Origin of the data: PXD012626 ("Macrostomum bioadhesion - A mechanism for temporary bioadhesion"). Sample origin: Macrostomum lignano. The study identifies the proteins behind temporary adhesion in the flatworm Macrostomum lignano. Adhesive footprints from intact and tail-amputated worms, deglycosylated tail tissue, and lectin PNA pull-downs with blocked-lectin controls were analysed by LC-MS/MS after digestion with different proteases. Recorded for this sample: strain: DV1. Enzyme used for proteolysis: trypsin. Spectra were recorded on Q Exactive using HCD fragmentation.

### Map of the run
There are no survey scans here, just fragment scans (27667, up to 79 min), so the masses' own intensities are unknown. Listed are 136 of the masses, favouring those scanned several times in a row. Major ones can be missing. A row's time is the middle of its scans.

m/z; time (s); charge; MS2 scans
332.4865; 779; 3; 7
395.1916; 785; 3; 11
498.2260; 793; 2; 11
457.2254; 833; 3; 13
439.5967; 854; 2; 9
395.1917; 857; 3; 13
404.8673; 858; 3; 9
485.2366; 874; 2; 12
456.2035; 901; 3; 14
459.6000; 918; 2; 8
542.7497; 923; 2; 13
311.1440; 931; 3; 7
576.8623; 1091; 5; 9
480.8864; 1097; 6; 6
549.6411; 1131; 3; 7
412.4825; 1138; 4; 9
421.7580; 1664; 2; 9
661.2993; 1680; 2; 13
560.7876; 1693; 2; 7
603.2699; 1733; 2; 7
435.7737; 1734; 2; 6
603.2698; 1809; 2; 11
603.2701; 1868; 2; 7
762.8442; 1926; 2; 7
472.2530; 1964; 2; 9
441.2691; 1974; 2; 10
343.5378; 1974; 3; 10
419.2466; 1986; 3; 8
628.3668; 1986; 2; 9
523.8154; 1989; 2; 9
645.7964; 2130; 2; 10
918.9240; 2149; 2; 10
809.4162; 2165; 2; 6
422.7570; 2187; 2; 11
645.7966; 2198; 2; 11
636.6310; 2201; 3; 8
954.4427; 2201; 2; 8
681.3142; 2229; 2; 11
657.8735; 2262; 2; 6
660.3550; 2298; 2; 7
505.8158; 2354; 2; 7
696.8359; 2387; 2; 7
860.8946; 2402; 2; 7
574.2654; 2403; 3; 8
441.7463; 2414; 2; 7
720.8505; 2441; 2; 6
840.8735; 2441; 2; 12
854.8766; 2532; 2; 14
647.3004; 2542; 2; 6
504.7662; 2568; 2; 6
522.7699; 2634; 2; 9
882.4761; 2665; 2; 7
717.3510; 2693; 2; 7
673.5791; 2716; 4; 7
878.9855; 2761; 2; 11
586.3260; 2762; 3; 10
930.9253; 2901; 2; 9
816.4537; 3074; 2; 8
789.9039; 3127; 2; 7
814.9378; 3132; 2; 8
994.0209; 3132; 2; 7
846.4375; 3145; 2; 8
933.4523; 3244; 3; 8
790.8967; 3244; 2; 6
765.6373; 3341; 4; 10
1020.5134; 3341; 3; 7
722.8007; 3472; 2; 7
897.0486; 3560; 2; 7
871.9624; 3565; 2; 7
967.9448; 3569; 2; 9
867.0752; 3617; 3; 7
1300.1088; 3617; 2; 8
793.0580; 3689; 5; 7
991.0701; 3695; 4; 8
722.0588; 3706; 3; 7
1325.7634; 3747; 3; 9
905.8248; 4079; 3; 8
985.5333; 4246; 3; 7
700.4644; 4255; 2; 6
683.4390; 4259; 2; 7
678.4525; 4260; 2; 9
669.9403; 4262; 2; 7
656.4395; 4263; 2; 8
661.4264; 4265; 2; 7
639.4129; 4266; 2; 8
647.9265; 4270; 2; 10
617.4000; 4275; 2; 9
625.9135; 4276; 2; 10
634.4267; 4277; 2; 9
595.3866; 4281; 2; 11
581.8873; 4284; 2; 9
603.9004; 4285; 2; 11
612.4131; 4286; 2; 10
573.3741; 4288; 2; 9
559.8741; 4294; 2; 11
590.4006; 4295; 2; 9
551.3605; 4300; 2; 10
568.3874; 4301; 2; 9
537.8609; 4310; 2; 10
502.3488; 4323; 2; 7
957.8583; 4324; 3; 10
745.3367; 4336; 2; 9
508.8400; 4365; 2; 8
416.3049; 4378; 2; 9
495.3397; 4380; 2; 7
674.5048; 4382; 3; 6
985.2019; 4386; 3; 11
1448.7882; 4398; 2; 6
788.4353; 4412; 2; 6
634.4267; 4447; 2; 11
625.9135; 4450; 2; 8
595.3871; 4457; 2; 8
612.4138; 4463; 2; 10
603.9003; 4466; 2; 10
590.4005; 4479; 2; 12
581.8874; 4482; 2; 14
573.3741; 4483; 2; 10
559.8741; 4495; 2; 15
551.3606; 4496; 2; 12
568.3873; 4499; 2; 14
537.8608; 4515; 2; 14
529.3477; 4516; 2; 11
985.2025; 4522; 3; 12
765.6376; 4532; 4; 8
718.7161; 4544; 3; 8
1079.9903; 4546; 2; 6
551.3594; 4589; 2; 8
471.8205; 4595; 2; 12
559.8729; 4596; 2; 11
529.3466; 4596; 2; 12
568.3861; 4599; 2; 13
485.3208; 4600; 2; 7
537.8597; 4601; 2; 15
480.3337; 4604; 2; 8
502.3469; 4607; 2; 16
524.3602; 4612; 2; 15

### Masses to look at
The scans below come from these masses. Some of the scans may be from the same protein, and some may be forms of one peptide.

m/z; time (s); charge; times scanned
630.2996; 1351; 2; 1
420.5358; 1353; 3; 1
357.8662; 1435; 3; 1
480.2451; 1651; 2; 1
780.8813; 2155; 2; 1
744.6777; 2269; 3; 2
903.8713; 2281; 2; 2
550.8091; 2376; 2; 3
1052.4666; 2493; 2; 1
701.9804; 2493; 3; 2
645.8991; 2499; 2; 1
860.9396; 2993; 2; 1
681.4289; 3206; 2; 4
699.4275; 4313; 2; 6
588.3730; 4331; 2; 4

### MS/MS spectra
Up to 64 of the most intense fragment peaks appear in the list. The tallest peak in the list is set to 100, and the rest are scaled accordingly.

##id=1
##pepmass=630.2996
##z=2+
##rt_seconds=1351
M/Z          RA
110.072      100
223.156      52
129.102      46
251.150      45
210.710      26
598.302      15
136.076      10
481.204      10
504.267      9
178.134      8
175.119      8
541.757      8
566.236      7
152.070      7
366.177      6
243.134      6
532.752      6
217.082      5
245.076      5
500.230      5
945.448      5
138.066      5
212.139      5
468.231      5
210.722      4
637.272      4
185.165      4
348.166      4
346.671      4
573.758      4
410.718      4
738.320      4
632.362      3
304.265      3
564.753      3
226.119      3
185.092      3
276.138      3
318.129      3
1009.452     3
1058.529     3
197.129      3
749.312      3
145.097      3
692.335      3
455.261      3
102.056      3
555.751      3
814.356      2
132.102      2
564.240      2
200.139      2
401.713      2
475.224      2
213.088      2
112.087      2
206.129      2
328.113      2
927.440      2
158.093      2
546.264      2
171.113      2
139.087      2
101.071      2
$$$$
Leading candidate: HLDDM(+15.99)KKDEL
Estimated probability: 0.99
Source protein: Reticulocalbin-3 (BOX15_Mlig024316g1, A0A267GP25)
Labelled peaks: 132.102 y1; 504.267 y4; 632.362 y5; 1009.452 y8; 251.150 b2; 366.177 b3; 481.204 b4; 500.230 b8^2; 564.753 b9^2; 243.134 y2-H2O; 945.448 y8-CH4SO; 348.166 b3-H2O; 564.240 b5-CH4SO; 692.335 b6-CH4SO; 738.320 b6-H2O; 555.751 b9-H2O^2; 223.156 a2; 598.302 precursor-CH4SO^2; 217.082 DE-CO internal; 245.076 DE internal; 276.138 M(+15.99)K internal; 102.056 imm E; 110.072 imm H

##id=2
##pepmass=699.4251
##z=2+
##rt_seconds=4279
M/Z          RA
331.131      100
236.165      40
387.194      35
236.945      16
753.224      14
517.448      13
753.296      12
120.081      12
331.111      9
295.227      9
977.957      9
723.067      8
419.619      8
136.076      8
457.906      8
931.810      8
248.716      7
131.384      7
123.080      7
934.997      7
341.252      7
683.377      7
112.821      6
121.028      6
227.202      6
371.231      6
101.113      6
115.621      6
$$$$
Leading candidate: unknown

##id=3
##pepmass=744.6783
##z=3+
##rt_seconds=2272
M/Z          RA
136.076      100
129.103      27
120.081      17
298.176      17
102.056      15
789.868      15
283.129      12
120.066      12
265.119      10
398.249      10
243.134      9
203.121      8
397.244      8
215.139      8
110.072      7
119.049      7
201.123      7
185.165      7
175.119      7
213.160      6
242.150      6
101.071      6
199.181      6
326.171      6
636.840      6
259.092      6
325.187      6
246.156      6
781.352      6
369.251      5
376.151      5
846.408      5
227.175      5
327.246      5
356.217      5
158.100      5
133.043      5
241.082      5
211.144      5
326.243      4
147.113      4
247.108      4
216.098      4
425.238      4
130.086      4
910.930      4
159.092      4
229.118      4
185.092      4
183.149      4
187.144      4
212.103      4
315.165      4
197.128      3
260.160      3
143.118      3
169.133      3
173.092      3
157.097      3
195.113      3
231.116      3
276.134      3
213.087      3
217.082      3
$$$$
Leading candidate: KFQLADHNHDGSLDLEEYT
Estimated probability: 0.90
Source protein: Reticulocalbin-3 (BOX15_Mlig024316g1, A0A267GP25)
Labelled peaks: 120.066 y1; 283.129 y2; 789.868 b14^2; 846.408 b15^2; 910.930 b16^2; 102.056 y1-H2O; 265.119 y2-H2O; 781.352 b14-NH3^2; 201.123 SL internal; 215.139 LE-CO internal; 229.118 LD internal; 241.082 EE-H2O internal; 242.150 QL internal; 243.134 LE internal; 259.092 EE internal; 276.134 FQ internal; 101.071 imm Q; 110.072 imm H; 120.081 imm F; 136.076 imm Y

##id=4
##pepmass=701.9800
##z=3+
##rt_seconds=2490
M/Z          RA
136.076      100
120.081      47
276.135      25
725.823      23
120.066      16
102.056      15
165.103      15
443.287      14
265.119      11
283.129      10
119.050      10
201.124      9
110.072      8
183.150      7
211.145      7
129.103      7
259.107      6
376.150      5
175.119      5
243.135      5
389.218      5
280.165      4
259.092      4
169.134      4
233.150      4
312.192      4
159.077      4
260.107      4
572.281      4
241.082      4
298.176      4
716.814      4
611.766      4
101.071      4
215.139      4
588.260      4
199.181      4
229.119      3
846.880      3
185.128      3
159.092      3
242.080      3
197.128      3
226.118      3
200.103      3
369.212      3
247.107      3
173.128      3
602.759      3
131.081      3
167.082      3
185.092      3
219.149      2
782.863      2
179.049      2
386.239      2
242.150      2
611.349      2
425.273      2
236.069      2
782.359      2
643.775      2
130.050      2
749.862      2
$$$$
Against scan 3, this peptide measures about 128.09 Da lighter. The peaks in common include scan 3's y1 and y2. Moved by the same mass, divided by the ion's charge: scan 3's b14^2 to 725.823 (b13^2 here), b15^2 to 782.359 (b14^2 here), b16^2 to 846.880 (b15^2 here).
Leading candidate: FQLADHNHDGSLDLEEYT
Estimated probability: 0.90
Source protein: Reticulocalbin-3 (BOX15_Mlig024316g1, A0A267GP25)
Labelled peaks: 120.066 y1; 283.129 y2; 276.135 b2; 389.218 b3; 611.766 b11^2; 725.823 b13^2; 782.359 b14^2; 846.880 b15^2; 102.056 y1-H2O; 265.119 y2-H2O; 259.107 b2-NH3; 602.759 b11-H2O^2; 716.814 b13-H2O^2; 173.128 SL-CO internal; 185.128 LA internal; 201.124 SL internal; 215.139 LE-CO internal; 229.119 LD internal; 241.082 EE-H2O internal; 242.150 QL internal; 243.135 LE internal; 259.092 EE internal; 101.071 imm Q; 110.072 imm H; 120.081 imm F; 136.076 imm Y; 782.863 b14^2+i

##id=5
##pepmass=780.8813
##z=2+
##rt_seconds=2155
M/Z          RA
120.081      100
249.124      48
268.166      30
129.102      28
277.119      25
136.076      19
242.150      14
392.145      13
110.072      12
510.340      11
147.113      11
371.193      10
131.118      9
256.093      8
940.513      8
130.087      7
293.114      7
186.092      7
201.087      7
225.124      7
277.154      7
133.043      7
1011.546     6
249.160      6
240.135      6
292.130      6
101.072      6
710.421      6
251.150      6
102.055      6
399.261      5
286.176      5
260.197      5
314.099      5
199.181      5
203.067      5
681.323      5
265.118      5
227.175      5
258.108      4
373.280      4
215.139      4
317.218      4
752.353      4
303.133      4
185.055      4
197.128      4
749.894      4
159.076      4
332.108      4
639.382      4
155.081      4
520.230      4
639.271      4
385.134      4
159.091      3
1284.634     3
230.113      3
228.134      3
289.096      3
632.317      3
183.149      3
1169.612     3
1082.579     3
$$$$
Leading candidate: FEDSAATEAEHLIK
Estimated probability: 0.99
Source protein: Reticulocalbin-3 (BOX15_Mlig024316g1, A0A267GP25)
Labelled peaks: 147.113 y1; 260.197 y2; 373.280 y3; 510.340 y4; 639.382 y5; 710.421 y6; 940.513 y8; 1011.546 y9; 1082.579 y10; 1169.612 y11; 1284.634 y12; 277.119 b2; 392.145 b3; 129.102 y1-H2O; 130.087 y1-NH3; 249.124 a2; 159.076 SA internal; 185.055 DS-H2O internal; 199.181 LI-CO internal; 201.087 EA internal; 203.067 DS internal; 227.175 LI internal; 230.113 SAA internal; 251.150 HL internal; 314.099 EDS-H2O internal; 332.108 EDS internal; 102.055 imm E; 110.072 imm H; 120.081 imm F

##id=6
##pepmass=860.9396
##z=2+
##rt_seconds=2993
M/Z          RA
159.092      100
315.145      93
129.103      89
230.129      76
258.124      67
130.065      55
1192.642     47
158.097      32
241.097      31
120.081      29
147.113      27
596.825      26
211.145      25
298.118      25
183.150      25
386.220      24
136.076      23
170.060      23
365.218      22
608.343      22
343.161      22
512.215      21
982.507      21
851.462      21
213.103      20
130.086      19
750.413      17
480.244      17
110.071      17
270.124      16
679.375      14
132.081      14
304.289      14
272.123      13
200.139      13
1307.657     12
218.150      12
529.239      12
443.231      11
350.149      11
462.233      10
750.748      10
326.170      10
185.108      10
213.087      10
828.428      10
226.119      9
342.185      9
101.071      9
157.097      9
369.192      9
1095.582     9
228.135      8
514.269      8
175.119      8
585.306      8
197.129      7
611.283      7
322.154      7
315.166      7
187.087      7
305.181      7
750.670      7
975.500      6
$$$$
Leading candidate: no peptide assigned

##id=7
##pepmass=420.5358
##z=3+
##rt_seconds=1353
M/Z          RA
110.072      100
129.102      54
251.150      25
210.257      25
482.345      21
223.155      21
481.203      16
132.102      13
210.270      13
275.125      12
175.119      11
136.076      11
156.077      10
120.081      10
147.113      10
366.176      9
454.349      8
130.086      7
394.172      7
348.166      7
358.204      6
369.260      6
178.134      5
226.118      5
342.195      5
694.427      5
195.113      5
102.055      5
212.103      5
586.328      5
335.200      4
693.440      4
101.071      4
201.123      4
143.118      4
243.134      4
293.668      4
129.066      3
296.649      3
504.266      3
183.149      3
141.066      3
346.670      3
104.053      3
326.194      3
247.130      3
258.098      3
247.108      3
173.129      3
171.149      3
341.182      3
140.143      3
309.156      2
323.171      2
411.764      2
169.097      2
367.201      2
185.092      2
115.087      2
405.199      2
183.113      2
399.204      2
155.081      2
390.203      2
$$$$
Same neutral mass as scan 1, in a different charge state and at about the same time. Shared peaks include scan 1's b2, b3, b4, y1 and y4.
Leading candidate: HLDDM(+15.99)KKDEL
Estimated probability: 0.95
Source protein: Reticulocalbin-3 (BOX15_Mlig024316g1, A0A267GP25)
Labelled peaks: 132.102 y1; 504.266 y4; 390.203 y6^2; 251.150 b2; 366.176 b3; 481.203 b4; 243.134 y2-H2O; 358.204 y6-CH4SO^2; 348.166 b3-H2O; 223.155 a2; 399.204 precursor-CH4SO^3; 102.055 imm E; 104.053 imm M; 110.072 imm H

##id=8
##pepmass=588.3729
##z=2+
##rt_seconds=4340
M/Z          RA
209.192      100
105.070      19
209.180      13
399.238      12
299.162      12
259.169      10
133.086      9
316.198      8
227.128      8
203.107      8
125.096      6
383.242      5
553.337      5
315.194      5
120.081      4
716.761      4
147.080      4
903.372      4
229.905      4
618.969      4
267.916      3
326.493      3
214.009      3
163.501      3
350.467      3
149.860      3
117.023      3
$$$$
Leading candidate: none found

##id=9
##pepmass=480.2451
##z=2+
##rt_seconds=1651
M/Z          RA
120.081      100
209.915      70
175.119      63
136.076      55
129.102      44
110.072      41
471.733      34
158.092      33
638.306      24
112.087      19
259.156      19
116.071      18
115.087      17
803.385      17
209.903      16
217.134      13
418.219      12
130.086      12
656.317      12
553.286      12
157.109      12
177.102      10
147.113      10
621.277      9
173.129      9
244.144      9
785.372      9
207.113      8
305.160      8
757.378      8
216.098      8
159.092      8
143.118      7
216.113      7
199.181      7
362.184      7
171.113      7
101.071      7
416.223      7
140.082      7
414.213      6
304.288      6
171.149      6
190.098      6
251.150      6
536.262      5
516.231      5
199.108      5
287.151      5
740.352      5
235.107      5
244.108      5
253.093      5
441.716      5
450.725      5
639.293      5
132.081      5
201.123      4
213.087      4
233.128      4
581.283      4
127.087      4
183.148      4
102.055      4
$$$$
Leading candidate: RFNYGFR
Estimated probability: 0.99
Source protein: SUN domain-containing protein (A0A1I8FFK1)
Labelled peaks: 175.119 y1; 656.317 y5; 803.385 y6; 418.219 b3; 581.283 b4; 638.306 b5; 785.372 b6; 157.109 y1-H2O; 158.092 y1-NH3; 305.160 y2-NH3; 362.184 y3-NH3; 639.293 y5-NH3; 287.151 b2-NH3; 621.277 b5-NH3; 553.286 a4; 757.378 a6; 471.733 precursor-NH3^2; 112.087 imm R-NH3; 120.081 imm F; 136.076 imm Y

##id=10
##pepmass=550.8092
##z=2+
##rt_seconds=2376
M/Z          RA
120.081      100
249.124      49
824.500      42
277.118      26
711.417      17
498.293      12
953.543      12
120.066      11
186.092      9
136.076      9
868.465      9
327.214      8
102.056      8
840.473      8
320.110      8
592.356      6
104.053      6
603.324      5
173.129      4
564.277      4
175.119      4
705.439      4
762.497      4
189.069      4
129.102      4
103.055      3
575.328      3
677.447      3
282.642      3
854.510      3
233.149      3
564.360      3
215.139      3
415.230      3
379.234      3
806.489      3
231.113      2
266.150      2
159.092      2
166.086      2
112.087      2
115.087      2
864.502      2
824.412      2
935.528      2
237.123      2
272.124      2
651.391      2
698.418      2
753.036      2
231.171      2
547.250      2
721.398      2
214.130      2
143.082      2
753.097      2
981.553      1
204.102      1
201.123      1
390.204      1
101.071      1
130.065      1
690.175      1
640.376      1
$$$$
Leading candidate: FELSHRRR
Estimated probability: 0.30
Source protein: HCO3_cotransp domain-containing protein (A0A1I8JNX6), if the peptide is right
Labelled peaks: 175.119 y1; 711.417 y5; 824.500 y6; 953.543 y7; 277.118 b2; 390.204 b3; 806.489 y6-H2O; 935.528 y7-H2O; 249.124 a2; 173.129 LS-CO internal; 201.123 LS internal; 102.056 imm E; 112.087 imm R-NH3; 120.081 imm F

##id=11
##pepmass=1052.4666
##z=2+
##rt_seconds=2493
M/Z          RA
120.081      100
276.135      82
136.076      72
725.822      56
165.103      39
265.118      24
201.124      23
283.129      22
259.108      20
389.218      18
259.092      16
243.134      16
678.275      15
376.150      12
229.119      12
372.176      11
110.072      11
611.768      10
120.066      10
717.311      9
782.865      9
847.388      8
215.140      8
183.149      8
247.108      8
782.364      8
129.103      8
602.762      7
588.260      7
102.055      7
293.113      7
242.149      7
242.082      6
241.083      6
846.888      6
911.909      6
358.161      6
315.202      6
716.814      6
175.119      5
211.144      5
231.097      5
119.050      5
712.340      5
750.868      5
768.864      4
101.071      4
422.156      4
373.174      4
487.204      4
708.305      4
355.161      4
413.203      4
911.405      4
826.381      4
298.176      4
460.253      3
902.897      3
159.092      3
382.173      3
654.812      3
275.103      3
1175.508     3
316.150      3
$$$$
Same neutral mass as scan 4, at another charge and at about the same time. Shared peaks include scan 4's b2, b3, b11^2, b13^2, b14^2, b15^2, y1 and y2.
Leading candidate: FQLADHNHDGSLDLEEYT
Estimated probability: 0.99
Source protein: Reticulocalbin-3 (BOX15_Mlig024316g1, A0A267GP25)
Labelled peaks: 120.066 y1; 283.129 y2; 276.135 b2; 389.218 b3; 460.253 b4; 712.340 b6; 826.381 b7; 611.768 b11^2; 725.822 b13^2; 782.364 b14^2; 846.888 b15^2; 911.405 b16^2; 102.055 y1-H2O; 265.118 y2-H2O; 259.108 b2-NH3; 602.762 b11-H2O^2; 716.814 b13-H2O^2; 717.311 b13-NH3^2; 902.897 b16-NH3^2; 201.124 SL internal; 215.140 LE-CO internal; 229.119 LD internal; 231.097 EE-CO internal; 241.083 EE-H2O internal; 242.149 QL internal; 243.134 LE internal; 259.092 EE internal; 275.103 EY-H2O internal; 293.113 EY internal; 316.150 SLD internal; 358.161 DLE internal; 372.176 LEE internal; 373.174 DGSL internal; 422.156 EEY internal; 487.204 DLEE internal; 101.071 imm Q; 110.072 imm H; 120.081 imm F; 136.076 imm Y; 782.865 b14^2+i; 847.388 b15^2+i; 911.909 b16^2+i

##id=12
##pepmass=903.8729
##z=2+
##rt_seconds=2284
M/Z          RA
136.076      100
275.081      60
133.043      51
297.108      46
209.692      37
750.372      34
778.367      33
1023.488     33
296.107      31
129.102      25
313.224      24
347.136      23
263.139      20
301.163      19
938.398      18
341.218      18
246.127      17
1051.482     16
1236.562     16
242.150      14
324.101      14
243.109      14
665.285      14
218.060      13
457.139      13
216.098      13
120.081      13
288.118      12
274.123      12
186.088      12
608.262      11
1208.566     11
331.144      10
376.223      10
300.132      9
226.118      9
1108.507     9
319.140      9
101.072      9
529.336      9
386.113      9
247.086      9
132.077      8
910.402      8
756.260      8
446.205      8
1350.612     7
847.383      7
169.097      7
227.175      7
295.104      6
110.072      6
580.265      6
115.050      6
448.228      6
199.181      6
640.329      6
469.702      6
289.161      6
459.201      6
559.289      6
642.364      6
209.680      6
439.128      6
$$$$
Leading candidate: SGRFC(+57.02)GIC(+57.02)LGQGGC(+57.02)YD
Estimated probability: 0.99
Source protein: Uncharacterized protein (BOX15_Mlig020725g2, A0A267DK92)
Labelled peaks: 297.108 y2; 457.139 y3; 756.260 y7; 301.163 b3; 448.228 b4; 608.262 b5; 665.285 b6; 778.367 b7; 938.398 b8; 469.702 b8^2; 1051.482 b9; 1108.507 b10; 1236.562 b11; 1350.612 b13; 439.128 y3-H2O; 580.265 a5; 750.372 a7; 910.402 a8; 1023.488 a9; 1208.566 a11; 243.109 GQG internal; 275.081 GGC(+57.02) internal; 300.132 GQGG internal; 331.144 C(+57.02)GI internal; 459.201 C(+57.02)LGQ internal; 101.072 imm Q; 120.081 imm F; 133.043 imm C(cam); 136.076 imm Y

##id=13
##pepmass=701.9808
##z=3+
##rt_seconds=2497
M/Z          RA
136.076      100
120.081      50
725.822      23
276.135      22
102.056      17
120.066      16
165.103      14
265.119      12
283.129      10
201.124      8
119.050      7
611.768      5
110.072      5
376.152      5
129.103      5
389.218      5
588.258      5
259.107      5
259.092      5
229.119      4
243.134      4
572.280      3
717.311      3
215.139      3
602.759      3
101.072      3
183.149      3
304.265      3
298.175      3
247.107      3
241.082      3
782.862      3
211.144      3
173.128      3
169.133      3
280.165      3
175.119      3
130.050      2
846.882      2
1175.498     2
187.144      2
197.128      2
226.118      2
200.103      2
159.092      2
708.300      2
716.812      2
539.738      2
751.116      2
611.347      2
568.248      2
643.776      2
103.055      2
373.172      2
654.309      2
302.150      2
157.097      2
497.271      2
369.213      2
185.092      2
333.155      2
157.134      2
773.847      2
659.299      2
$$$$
Same neutral mass as scan 11, at another charge and at about the same time. Shared peaks include scan 11's b2, b3, b11^2, b13^2, b15^2, y1 and y2.
Leading candidate: FQLADHNHDGSLDLEEYT
Estimated probability: 0.99
Source protein: Reticulocalbin-3 (BOX15_Mlig024316g1, A0A267GP25)
Labelled peaks: 120.066 y1; 283.129 y2; 654.309 y5; 276.135 b2; 389.218 b3; 539.738 b9^2; 568.248 b10^2; 611.768 b11^2; 725.822 b13^2; 846.882 b15^2; 102.056 y1-H2O; 265.119 y2-H2O; 259.107 b2-NH3; 602.759 b11-H2O^2; 659.299 b12-H2O^2; 716.812 b13-H2O^2; 717.311 b13-NH3^2; 773.847 b14-NH3^2; 173.128 SL-CO internal; 201.124 SL internal; 215.139 LE-CO internal; 229.119 LD internal; 241.082 EE-H2O internal; 243.134 LE internal; 259.092 EE internal; 373.172 DGSL internal; 101.072 imm Q; 110.072 imm H; 120.081 imm F; 136.076 imm Y

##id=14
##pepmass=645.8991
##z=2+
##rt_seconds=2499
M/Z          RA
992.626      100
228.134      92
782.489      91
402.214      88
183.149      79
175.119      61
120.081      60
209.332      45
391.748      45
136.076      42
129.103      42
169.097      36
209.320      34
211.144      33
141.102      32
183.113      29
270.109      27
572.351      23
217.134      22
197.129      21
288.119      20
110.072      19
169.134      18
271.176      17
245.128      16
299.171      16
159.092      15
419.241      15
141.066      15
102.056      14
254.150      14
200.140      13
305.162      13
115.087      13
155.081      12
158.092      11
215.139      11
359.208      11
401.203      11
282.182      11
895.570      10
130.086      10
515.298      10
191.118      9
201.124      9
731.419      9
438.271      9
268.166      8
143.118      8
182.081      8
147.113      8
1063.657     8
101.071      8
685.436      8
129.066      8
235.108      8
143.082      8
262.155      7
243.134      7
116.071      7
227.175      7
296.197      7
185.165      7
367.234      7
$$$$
Leading candidate: AGVAPLPIVQVAR
Estimated probability: 0.99
Source protein: DAO domain-containing protein (A0A1I8G416)
Labelled peaks: 175.119 y1; 572.351 y5; 685.436 y6; 782.489 y7; 391.748 y7^2; 895.570 y8; 992.626 y9; 1063.657 y10; 129.066 b2; 228.134 b3; 299.171 b4; 158.092 y1-NH3; 101.071 a2; 200.140 a3; 271.176 a4; 268.166 VAP internal; 282.182 APL internal; 438.271 PIVQ internal

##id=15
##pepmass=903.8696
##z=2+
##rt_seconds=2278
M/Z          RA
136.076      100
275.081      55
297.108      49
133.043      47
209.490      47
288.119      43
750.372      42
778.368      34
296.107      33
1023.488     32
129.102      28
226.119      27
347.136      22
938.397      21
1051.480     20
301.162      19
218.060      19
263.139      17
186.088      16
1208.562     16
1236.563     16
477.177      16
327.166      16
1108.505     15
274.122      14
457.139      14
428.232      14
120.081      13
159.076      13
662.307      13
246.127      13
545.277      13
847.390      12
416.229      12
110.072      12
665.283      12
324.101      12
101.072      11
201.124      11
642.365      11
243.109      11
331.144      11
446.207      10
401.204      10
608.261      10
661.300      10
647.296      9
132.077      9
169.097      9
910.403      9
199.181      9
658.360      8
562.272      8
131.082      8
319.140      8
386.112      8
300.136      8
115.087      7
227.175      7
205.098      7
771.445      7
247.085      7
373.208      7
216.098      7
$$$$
Same precursor as scan 12 and at about the same time. The peaks in common include scan 12's b6, b7, b8, b9, b10, b11, y2 and y3.
Leading candidate: SGRFC(+57.02)GIC(+57.02)LGQGGC(+57.02)YD
Estimated probability: 0.99
Source protein: Uncharacterized protein (BOX15_Mlig020725g2, A0A267DK92)
Labelled peaks: 297.108 y2; 457.139 y3; 301.162 b3; 608.261 b5; 665.283 b6; 778.368 b7; 938.397 b8; 1051.480 b9; 1108.505 b10; 1236.563 b11; 647.296 b12^2; 750.372 a7; 910.403 a8; 1023.488 a9; 1208.562 a11; 243.109 GQG internal; 275.081 GGC(+57.02) internal; 331.144 C(+57.02)GI internal; 101.072 imm Q; 120.081 imm F; 133.043 imm C(cam); 136.076 imm Y

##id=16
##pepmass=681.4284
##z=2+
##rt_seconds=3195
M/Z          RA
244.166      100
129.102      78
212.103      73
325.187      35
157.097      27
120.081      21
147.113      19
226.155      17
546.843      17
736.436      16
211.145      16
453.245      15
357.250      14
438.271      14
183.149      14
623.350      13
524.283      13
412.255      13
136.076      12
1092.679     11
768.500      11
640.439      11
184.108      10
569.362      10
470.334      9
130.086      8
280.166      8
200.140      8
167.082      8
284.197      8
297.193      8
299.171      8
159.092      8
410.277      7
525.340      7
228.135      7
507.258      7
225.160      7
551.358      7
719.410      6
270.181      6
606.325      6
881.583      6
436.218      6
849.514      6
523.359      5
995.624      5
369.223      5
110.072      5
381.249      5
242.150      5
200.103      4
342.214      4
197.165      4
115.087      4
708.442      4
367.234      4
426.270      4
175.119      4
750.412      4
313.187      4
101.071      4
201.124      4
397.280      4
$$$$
Leading candidate: LGVPALPVQRRR
Estimated probability: 0.65
Source protein: Laminin EGF-like domain-containing protein (A0A1I8FFH6), if the peptide is right
Labelled peaks: 175.119 y1; 995.624 y8; 1092.679 y9; 546.843 y9^2; 270.181 b3; 367.234 b4; 438.271 b5; 551.358 b6; 410.277 a5; 523.359 a6; 101.071 imm Q

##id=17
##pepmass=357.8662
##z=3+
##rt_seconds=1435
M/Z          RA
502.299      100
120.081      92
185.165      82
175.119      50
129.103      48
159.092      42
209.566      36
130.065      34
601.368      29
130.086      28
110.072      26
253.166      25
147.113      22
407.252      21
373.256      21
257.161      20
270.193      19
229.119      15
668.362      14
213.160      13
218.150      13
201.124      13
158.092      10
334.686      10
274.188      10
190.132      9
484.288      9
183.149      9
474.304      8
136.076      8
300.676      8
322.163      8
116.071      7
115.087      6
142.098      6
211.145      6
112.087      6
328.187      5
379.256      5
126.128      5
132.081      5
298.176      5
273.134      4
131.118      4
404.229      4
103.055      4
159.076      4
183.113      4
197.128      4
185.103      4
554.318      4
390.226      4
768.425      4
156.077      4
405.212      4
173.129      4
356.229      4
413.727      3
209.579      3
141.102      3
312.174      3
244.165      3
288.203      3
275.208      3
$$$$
Leading candidate: IRHFNWAK
Estimated probability: 0.99
Source protein: SUN domain-containing protein (A0A1I8FFK1)
Labelled peaks: 147.113 y1; 218.150 y2; 404.229 y3; 270.193 b2; 407.252 b3; 554.318 b4; 668.362 b5; 334.686 b5^2; 129.103 y1-H2O; 130.086 y1-NH3; 201.124 y2-NH3; 253.166 b2-NH3; 390.226 b3-NH3; 379.256 a3; 110.072 imm H; 112.087 imm R-NH3; 120.081 imm F; 159.092 imm W

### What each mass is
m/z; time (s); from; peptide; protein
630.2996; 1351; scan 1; HLDDM(+15.99)KKDEL; Reticulocalbin-3 (A0A267GP25)
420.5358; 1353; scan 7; HLDDM(+15.99)KKDEL; Reticulocalbin-3 (A0A267GP25)
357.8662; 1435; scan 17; IRHFNWAK; SUN domain-containing protein (A0A1I8FFK1)
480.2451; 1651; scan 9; RFNYGFR; SUN domain-containing protein (A0A1I8FFK1)
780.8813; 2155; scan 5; FEDSAATEAEHLIK; Reticulocalbin-3 (A0A267GP25)
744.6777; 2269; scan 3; KFQLADHNHDGSLDLEEYT; Reticulocalbin-3 (A0A267GP25)
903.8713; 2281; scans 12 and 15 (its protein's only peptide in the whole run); SGRFC(+57.02)GIC(+57.02)LGQGGC(+57.02)YD; Uncharacterized protein (A0A267DK92) (rests on one peptide)
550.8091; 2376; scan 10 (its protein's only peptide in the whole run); FELSHRRR (only a guess); HCO3_cotransp domain-containing protein (A0A1I8JNX6), if the peptide is right (rests on one peptide)
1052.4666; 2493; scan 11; FQLADHNHDGSLDLEEYT; Reticulocalbin-3 (A0A267GP25)
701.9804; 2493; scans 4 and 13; FQLADHNHDGSLDLEEYT; Reticulocalbin-3 (A0A267GP25)
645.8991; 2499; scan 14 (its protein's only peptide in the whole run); AGVAPLPIVQVAR; DAO domain-containing protein (A0A1I8G416) (rests on one peptide)
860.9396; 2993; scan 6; unlabelled; -
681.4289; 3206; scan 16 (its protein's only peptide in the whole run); LGVPALPVQRRR (uncertain); Laminin EGF-like domain-containing protein (A0A1I8FFH6), if the peptide is right (rests on one peptide)
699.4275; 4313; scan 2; unlabelled; -
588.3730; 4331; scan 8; unlabelled; -

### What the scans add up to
- Scans 1, 3, 4, 5, 7, 11 and 13: 4 peptides of Reticulocalbin-3 (BOX15_Mlig024316g1, A0A267GP25). These scans cover residues 169-187, 265-278 and 311-320 of its 320 residues.
- Scans 9 and 17: 2 peptides of SUN domain-containing protein (A0A1I8FFK1). These scans cover residues 44-51 and 73-79 of its 730 residues.